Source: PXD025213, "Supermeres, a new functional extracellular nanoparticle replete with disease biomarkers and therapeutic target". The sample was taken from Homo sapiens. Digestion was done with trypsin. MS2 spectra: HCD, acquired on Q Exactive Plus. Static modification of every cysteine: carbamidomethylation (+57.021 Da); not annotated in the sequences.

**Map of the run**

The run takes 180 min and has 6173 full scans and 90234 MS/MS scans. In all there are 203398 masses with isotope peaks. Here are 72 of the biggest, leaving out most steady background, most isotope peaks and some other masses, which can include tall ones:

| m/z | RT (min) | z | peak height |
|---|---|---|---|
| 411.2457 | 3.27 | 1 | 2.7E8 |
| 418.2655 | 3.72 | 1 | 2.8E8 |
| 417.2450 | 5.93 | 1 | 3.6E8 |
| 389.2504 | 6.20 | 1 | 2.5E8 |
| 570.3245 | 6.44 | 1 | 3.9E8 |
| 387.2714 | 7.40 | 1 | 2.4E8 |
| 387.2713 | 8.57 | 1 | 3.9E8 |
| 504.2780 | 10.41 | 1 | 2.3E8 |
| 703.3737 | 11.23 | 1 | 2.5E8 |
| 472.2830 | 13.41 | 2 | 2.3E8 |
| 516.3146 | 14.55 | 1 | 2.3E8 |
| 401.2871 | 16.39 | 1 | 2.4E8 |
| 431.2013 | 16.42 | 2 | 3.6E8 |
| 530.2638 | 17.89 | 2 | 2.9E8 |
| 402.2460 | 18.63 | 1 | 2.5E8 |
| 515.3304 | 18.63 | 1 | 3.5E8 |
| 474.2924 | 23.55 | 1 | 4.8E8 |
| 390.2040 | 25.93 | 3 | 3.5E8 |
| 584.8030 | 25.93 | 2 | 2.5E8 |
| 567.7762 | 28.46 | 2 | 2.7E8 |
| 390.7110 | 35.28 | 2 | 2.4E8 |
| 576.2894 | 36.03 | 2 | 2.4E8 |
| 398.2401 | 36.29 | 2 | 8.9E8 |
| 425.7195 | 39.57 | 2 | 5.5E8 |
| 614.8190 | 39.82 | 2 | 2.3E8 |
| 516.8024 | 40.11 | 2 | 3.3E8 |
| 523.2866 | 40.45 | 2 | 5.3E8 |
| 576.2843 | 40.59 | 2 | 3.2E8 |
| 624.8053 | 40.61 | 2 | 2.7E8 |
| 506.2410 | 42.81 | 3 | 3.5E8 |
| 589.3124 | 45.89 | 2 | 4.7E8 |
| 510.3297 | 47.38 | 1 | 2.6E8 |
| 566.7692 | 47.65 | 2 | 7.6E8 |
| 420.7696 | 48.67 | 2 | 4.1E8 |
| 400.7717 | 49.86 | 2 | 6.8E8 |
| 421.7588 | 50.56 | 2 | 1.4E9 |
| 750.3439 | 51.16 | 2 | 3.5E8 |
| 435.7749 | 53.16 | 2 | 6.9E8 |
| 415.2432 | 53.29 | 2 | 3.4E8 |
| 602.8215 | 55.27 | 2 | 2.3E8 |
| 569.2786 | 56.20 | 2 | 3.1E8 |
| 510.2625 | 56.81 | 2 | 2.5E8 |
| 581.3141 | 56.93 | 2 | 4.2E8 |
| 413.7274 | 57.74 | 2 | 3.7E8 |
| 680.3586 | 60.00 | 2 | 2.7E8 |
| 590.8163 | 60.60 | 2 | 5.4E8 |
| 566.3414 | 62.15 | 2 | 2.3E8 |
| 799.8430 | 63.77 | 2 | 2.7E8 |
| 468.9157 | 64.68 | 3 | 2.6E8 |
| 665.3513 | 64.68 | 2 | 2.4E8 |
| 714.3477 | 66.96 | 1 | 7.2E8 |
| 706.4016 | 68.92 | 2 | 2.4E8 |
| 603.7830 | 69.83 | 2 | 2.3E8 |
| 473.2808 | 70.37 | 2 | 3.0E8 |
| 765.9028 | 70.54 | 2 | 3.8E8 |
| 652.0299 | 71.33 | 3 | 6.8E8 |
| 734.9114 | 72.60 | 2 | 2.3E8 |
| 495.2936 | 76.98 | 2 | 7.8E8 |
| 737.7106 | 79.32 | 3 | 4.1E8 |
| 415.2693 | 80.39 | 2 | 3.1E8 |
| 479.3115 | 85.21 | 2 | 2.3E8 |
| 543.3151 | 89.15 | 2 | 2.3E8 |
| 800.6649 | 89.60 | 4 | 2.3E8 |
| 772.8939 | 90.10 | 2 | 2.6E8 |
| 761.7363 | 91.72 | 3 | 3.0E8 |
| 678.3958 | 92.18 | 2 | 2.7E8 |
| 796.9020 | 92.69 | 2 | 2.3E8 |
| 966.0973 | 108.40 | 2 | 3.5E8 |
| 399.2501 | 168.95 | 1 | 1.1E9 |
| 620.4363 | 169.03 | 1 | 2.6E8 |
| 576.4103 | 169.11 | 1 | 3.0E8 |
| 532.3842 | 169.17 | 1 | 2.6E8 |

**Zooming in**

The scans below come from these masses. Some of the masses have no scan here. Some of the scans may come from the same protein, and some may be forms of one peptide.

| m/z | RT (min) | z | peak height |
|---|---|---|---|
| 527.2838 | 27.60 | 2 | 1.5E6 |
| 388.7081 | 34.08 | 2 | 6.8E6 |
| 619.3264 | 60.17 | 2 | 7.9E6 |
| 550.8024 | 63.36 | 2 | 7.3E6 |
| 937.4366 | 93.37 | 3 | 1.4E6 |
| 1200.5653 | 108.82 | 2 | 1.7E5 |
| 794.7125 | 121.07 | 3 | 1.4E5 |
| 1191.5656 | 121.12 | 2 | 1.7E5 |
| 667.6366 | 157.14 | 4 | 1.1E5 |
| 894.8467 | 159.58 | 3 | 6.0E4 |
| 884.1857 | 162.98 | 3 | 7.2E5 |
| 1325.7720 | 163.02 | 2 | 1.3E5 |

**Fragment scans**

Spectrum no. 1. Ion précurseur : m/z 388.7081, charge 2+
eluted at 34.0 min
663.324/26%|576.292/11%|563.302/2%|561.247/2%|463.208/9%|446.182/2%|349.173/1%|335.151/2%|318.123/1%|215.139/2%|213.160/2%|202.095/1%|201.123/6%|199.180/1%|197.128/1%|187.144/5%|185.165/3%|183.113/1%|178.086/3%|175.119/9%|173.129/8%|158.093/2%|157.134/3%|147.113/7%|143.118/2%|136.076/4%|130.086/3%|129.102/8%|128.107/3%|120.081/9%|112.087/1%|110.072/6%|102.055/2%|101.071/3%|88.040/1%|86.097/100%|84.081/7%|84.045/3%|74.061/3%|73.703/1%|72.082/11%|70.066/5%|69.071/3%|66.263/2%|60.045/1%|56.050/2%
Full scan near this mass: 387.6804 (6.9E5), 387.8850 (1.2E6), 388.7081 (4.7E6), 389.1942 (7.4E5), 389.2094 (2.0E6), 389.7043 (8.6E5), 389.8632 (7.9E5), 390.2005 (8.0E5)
Annotation:
147.113 → y1
463.208 → y4
576.292 → y5
663.324 → y6
201.123 → b2
129.102 → y1-H2O
130.086 → y1-NH3
446.182 → y4-NH3
183.113 → b2-H2O
173.129 → a2
60.045 → immonium S
84.081 → immonium K-NH3
86.097 → immonium L/I
88.040 → immonium D
Best candidate: LSIDNSK, probability 50%
Protein: Titin (TTN, Q8WZ42), if the peptide is right

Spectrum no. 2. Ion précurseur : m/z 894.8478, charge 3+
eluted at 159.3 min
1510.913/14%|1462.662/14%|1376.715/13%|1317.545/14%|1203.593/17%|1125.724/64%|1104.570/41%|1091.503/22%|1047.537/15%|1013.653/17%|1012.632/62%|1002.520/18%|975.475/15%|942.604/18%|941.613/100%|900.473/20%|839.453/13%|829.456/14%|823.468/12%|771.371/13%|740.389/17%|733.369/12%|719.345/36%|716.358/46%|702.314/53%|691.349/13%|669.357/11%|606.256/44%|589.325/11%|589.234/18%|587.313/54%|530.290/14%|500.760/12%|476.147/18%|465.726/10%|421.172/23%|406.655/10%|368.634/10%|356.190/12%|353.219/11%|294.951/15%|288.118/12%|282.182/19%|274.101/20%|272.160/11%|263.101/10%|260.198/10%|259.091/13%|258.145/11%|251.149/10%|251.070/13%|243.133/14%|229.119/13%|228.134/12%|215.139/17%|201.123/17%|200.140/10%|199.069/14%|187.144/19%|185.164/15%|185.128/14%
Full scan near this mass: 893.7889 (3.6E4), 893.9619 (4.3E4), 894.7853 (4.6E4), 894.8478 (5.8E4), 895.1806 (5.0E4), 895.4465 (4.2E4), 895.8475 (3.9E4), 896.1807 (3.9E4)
Annotation:
260.198 → y2
941.613 → y9
1012.632 → y10
1125.724 → y11
1510.913 → y15
251.070 → b2
606.256 → b6
719.345 → b7
476.147 → b5-NH3
589.234 → b6-NH3
702.314 → b7-NH3
691.349 → a7
282.182 → internal IPA
353.219 → internal PAIA
Best candidate: SM[+31.9898]AGNIIPAIATTNAVIAGLIVLEGLK, probability 40%
Protein: SUMO-activating enzyme subunit 2 (UBA2, Q9UBT2), if the peptide is right

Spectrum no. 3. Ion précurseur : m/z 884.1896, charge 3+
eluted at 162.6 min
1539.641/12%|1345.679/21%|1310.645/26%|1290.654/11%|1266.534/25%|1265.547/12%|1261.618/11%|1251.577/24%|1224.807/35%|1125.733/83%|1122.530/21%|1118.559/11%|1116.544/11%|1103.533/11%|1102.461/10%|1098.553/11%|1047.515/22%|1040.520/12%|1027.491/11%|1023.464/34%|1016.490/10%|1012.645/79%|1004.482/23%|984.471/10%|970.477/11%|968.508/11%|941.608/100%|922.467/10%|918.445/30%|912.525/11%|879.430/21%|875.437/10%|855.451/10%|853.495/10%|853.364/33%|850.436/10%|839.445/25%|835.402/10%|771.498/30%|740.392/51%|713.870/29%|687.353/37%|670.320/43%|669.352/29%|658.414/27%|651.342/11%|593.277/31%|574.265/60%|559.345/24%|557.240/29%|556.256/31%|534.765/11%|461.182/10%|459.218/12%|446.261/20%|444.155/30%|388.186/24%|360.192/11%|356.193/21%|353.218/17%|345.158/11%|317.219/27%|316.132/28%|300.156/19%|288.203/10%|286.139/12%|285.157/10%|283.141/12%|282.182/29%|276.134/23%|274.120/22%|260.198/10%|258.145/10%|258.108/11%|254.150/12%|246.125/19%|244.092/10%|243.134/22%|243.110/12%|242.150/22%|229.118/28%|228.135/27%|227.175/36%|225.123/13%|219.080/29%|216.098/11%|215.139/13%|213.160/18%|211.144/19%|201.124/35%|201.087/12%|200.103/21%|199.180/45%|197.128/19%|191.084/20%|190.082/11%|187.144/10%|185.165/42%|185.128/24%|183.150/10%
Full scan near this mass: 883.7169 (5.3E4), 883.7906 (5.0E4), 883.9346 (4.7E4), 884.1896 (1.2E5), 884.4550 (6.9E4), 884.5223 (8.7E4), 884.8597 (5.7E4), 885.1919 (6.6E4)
Annotation:
260.198 → y2
317.219 → y3
446.261 → y4
559.345 → y5
658.414 → y6
771.498 → y7
941.608 → y9
1012.645 → y10
1125.733 → y11
1224.807 → y12
219.080 → b2
461.182 → b5
574.265 → b6
687.353 → b7
855.451 → b9
444.155 → b5-NH3
556.256 → b6-H2O
557.240 → b6-NH3
670.320 → b7-NH3
191.084 → a2
242.150 → internal IAG
243.110 → internal AGN
282.182 → internal IPA
285.157 → internal GNI
300.156 → internal LEG
353.218 → internal PAIA
356.193 → internal AGNI
388.186 → internal ATTN
Best candidate: SMAGNIIPAIATTNAVIAGLIVLEGLK, probability 90%
Protein: SUMO-activating enzyme subunit 2 (UBA2, Q9UBT2)

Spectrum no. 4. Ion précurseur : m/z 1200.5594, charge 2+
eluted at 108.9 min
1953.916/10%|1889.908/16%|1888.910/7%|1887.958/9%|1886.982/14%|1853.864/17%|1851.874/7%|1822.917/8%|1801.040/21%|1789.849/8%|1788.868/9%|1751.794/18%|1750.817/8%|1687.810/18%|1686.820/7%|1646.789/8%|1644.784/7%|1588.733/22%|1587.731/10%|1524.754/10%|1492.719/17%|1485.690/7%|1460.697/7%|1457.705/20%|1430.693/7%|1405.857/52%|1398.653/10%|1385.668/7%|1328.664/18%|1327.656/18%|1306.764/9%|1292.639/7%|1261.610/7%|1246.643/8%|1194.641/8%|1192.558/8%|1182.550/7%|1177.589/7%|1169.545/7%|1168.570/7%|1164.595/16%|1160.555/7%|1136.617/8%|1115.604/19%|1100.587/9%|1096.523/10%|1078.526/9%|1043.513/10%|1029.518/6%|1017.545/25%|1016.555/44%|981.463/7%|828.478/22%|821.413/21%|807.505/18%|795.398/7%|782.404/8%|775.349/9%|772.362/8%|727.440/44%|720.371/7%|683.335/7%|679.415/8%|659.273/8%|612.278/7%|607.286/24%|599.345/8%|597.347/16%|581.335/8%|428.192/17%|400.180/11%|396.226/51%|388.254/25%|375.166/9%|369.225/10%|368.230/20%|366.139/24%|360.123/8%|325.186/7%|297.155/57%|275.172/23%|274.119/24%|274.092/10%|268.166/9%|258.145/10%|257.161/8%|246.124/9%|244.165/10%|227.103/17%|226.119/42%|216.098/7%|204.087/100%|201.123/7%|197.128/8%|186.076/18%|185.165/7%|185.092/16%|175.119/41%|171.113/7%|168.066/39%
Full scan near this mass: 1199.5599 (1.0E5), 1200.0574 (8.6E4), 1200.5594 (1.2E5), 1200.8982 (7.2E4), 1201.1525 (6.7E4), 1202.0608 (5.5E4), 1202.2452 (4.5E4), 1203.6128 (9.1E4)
Annotation:
175.119 → y1
607.286 → y5
720.371 → y6
821.413 → y7
1164.595 → y10
1327.656 → y11
1587.731 → y13
1750.817 → y14
274.119 → b2
375.166 → b3
1017.545 → y9-H2O
1888.910 → y16-CH4SO
428.192 → b4-H2O
246.124 → a2
1328.664 → y11 isotope
1588.733 → y13 isotope
1889.908 → y16-CH4SO isotope
Best candidate: SWTATTYMEYETLTLGDM[+15.9949]IR picked at isotope +2, probability 99%
Protein: Dipeptidyl peptidase 1 (CTSC, P53634)

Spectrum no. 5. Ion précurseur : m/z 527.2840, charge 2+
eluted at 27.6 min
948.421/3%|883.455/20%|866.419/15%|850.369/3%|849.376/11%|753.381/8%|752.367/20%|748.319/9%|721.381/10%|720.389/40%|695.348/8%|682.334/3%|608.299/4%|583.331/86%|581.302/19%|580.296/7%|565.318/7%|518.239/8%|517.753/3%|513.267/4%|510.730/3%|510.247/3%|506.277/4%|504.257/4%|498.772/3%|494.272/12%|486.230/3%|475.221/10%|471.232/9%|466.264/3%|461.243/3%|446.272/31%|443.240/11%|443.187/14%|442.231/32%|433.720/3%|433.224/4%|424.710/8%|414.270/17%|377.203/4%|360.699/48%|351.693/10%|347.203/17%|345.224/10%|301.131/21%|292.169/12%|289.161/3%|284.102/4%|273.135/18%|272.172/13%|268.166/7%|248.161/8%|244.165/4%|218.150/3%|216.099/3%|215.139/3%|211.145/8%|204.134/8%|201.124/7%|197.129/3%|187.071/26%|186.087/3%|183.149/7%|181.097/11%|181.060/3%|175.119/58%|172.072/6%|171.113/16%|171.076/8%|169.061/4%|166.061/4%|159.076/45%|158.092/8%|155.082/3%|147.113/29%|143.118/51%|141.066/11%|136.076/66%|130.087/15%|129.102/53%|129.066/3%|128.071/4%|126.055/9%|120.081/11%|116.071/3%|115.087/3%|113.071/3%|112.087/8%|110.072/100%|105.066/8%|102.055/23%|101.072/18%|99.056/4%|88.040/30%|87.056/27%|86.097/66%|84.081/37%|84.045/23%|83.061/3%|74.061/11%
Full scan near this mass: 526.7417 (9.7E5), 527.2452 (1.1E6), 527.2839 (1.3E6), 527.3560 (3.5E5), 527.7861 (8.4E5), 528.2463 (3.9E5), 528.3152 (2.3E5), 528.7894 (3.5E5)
Annotation:
175.119 → y1
345.224 → y3
446.272 → y4
583.331 → y5
292.169 → y5²⁺
720.389 → y6
360.699 → y6²⁺
883.455 → y7
442.231 → y7²⁺
498.772 → y8²⁺
171.113 → b2
471.232 → b4
608.299 → b5
158.092 → y1-NH3
565.318 → y5-H2O
351.693 → y6-H2O²⁺
866.419 → y7-NH3
433.224 → y7-H2O²⁺
433.720 → y7-NH3²⁺
143.118 → a2
443.240 → a4
580.296 → a5
141.066 → internal TG-H2O
159.076 → internal TG
273.135 → internal YH-CO
301.131 → internal YH
74.061 → immonium T
86.097 → immonium L/I
110.072 → immonium H
112.087 → immonium R-NH3
136.076 → immonium Y
Best candidate: GIYHHTGLR, probability 99%
Protein: Dipeptidyl peptidase 1 (CTSC, P53634)

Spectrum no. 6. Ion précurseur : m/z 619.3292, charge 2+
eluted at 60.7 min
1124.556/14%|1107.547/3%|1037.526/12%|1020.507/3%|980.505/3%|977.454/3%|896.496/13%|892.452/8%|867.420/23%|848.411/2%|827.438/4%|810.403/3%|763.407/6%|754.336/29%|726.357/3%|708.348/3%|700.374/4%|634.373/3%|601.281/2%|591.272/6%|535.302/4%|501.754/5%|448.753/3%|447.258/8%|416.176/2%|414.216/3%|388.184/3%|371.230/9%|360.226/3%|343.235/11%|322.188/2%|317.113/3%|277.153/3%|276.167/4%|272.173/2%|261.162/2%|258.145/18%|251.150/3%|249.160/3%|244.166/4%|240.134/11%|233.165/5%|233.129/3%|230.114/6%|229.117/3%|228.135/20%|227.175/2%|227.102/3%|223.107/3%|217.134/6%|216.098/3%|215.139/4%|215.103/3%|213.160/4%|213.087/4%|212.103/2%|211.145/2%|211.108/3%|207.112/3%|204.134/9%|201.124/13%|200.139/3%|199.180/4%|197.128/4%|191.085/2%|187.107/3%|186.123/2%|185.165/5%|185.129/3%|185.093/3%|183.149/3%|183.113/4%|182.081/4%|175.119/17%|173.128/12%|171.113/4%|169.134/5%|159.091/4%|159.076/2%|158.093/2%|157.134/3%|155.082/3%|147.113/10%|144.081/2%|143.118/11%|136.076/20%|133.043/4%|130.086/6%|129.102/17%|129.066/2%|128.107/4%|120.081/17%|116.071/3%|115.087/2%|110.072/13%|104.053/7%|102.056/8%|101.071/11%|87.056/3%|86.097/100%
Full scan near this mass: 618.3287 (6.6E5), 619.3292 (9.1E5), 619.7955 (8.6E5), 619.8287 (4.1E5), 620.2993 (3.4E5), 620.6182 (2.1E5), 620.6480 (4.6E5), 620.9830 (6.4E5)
Annotation:
147.113 → y1
867.420 → y7
980.505 → y8
1037.526 → y9
201.124 → b2
258.145 → b3
371.230 → b4
827.438 → b8
414.216 → b8²⁺
129.102 → y1-H2O
130.086 → y1-NH3
1020.507 → y9-NH3
183.113 → b2-H2O
240.134 → b3-H2O
810.403 → b8-NH3
173.128 → a2
343.235 → a4
86.097 → immonium L/I
101.071 → immonium Q
136.076 → immonium Y
Best candidate: VTGLRDGQTYK, probability 90%
Protein: Titin (TTN, Q8WZ42)
Likely interfering peptide: MSQEEVNVFR/2 at m/z 619.80, with y1 175.119, y2 322.188, y4 535.302, y6 763.407, y7 892.452, y9 1107.547

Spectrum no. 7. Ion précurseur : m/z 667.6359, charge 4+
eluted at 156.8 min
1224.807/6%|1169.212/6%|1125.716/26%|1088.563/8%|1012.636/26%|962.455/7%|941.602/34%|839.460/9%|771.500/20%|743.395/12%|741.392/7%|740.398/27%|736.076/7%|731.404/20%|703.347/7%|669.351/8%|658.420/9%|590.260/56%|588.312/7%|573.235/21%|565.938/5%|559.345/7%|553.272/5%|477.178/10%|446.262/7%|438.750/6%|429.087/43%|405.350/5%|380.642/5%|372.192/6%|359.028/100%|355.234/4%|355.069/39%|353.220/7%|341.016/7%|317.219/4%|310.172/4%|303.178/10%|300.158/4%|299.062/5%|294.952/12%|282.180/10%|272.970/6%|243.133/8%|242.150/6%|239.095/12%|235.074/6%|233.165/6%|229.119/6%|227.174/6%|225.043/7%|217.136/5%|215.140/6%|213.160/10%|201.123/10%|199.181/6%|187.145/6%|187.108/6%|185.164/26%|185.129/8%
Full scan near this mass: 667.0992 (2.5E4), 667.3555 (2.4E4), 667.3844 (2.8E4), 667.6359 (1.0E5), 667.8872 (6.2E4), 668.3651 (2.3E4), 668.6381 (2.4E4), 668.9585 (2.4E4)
Annotation:
317.219 → y3
446.262 → y4
559.345 → y5
658.420 → y6
771.500 → y7
941.602 → y9
1012.636 → y10
1125.716 → y11
1224.807 → y12
235.074 → b2
477.178 → b5
590.260 → b6
703.347 → b7
573.235 → b6-NH3
242.150 → internal IAG
282.180 → internal IPA
300.158 → internal LEG
353.220 → internal PAIA
355.234 → internal AVIA
Best candidate: SM[+15.9949]AGNIIPAIATTNAVIAGLIVLEGLK picked at isotope +1, probability 65% or SM[+15.9949]AGNIIPAIATTN[+0.9840]AVIAGLIVLEGLK, probability 30%
The 1 Da shift has two readings: isotope or deamidation.
Protein: SUMO-activating enzyme subunit 2 (UBA2, Q9UBT2)

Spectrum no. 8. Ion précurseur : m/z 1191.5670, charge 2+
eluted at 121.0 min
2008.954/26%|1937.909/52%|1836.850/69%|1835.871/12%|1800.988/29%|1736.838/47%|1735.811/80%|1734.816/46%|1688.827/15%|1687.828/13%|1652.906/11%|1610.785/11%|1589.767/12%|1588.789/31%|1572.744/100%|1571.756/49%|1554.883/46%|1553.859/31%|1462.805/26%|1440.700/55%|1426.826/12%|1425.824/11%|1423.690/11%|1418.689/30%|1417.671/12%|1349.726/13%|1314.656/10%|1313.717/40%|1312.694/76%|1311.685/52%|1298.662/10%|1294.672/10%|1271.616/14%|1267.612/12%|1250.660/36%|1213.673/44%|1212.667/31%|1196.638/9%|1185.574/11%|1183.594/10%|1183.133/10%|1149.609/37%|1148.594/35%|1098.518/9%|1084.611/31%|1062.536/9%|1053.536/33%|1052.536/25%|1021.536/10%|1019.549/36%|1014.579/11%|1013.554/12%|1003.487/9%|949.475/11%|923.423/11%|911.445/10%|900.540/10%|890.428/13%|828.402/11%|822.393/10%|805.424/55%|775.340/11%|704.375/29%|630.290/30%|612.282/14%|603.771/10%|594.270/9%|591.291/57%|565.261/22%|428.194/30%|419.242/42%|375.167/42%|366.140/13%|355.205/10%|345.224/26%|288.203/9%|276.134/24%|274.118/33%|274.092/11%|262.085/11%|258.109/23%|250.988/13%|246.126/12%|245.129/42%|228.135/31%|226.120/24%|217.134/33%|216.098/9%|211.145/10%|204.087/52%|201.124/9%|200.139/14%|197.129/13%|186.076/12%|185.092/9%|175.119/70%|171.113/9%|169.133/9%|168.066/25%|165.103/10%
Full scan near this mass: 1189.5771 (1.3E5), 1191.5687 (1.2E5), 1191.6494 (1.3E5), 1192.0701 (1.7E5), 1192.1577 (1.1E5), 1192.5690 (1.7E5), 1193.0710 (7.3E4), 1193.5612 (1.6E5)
Annotation:
175.119 → y1
288.203 → y2
419.242 → y3
591.291 → y5
704.375 → y6
805.424 → y7
1019.549 → y9
1148.594 → y10
1440.700 → y12
1571.756 → y13
1734.816 → y14
1835.871 → y15
274.118 → b2
375.167 → b3
1423.690 → y12-NH3
428.194 → b4-H2O
630.290 → b6-H2O
246.126 → a2
1735.811 → y14 isotope
Best candidate: SWTATTYMEYETLTLGDMIR, probability 90%
Protein: Dipeptidyl peptidase 1 (CTSC, P53634)

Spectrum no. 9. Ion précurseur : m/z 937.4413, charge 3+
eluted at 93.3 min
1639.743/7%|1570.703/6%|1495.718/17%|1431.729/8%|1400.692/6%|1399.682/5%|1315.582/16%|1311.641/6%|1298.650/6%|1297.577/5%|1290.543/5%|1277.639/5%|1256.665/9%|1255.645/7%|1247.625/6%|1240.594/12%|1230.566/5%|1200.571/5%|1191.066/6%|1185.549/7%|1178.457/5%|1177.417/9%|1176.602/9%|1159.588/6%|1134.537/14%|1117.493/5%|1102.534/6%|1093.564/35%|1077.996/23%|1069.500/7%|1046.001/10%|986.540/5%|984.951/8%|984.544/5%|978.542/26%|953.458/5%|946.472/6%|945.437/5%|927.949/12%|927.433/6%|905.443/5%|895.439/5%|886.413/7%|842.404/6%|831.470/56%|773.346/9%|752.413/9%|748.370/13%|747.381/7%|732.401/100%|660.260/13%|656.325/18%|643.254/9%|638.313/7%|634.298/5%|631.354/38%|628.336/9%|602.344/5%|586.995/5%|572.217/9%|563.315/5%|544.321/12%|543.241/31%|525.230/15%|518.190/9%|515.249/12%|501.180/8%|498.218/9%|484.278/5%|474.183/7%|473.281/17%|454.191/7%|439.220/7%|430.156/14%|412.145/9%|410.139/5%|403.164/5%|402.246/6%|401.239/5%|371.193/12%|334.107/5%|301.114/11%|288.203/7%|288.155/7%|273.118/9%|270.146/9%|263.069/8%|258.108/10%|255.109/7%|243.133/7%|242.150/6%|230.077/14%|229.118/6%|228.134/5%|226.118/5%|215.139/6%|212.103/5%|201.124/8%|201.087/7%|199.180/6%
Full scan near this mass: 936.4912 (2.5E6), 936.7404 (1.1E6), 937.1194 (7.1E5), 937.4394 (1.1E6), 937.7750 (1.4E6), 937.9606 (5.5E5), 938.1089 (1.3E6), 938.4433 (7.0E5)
Annotation:
288.203 → y2
402.246 → y3
473.281 → y4
544.321 → y5
631.354 → y6
732.401 → y7
831.470 → y8
978.542 → y9
1093.564 → y10
1240.594 → y11
1311.641 → y12
1495.718 → y14
748.370 → y14²⁺
927.433 → y17²⁺
984.951 → y18²⁺
1077.996 → y19²⁺
1134.537 → y20²⁺
1191.066 → y21²⁺
230.077 → b3
301.114 → b4
430.156 → b5
543.241 → b6
656.325 → b7
842.404 → b8
1315.582 → b12
1570.703 → b15
1176.602 → y11-CH4SO
1431.729 → y14-CH4SO
895.439 → y17-CH4SO²⁺
1102.534 → y20-CH4SO²⁺
412.145 → b5-H2O
525.230 → b6-H2O
638.313 → b7-H2O
1297.577 → b12-H2O
273.118 → a4
515.249 → a6
201.087 → internal AE
201.124 → internal VT
215.139 → internal EL-CO
228.134 → internal NL
243.133 → internal EL
258.108 → internal GAE
263.069 → internal M[+15.9949]D
270.146 → internal VTS-H2O
288.155 → internal VTS
334.107 → internal AM[+15.9949]D
371.193 → internal GAEL
403.164 → internal PSAM[+15.9949]
410.139 → internal M[+15.9949]DF
474.183 → internal DKDD
518.190 → internal PSAM[+15.9949]D
Best candidate: GDGAELIWDKDDPSAM[+15.9949]DFVTSAANLR, probability 99%
Protein: SUMO-activating enzyme subunit 2 (UBA2, Q9UBT2)

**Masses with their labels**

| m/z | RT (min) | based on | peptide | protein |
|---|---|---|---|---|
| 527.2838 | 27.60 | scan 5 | GIYHHTGLR | CTSC |
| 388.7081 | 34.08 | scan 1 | LSIDNSK (uncertain) | TTN, if the peptide is right |
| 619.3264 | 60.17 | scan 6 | VTGLRDGQTYK | TTN |
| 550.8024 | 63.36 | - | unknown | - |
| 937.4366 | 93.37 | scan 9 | GDGAELIWDKDDPSAM[+15.9949]DFVTSAANLR | UBA2 |
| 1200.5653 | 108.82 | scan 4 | SWTATTYMEYETLTLGDM[+15.9949]IR picked at isotope +2 | CTSC |
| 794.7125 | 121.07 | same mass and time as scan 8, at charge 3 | SWTATTYMEYETLTLGDMIR | CTSC |
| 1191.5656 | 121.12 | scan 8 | SWTATTYMEYETLTLGDMIR | CTSC |
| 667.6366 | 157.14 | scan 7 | SM[+15.9949]AGNIIPAIATTNAVIAGLIVLEGLK picked at isotope +1 (uncertain) | UBA2 |
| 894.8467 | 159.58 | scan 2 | SM[+31.9898]AGNIIPAIATTNAVIAGLIVLEGLK (only a guess) | UBA2, if the peptide is right |
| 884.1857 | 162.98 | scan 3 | SMAGNIIPAIATTNAVIAGLIVLEGLK | UBA2 |
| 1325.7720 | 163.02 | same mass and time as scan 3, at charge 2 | SMAGNIIPAIATTNAVIAGLIVLEGLK | UBA2 |

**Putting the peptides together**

- Scans 3, 7 and 9: 2 peptides of SUMO-activating enzyme subunit 2 (UBA2, Q9UBT2). These scans cover residues 337-362 and 378-404 of its 640 residues. Scan 2 may belong here too.
- Scans 4, 5 and 8: 2 peptides of Dipeptidyl peptidase 1 (CTSC, P53634). These scans cover residues 184-203 and 386-394 of its 463 residues.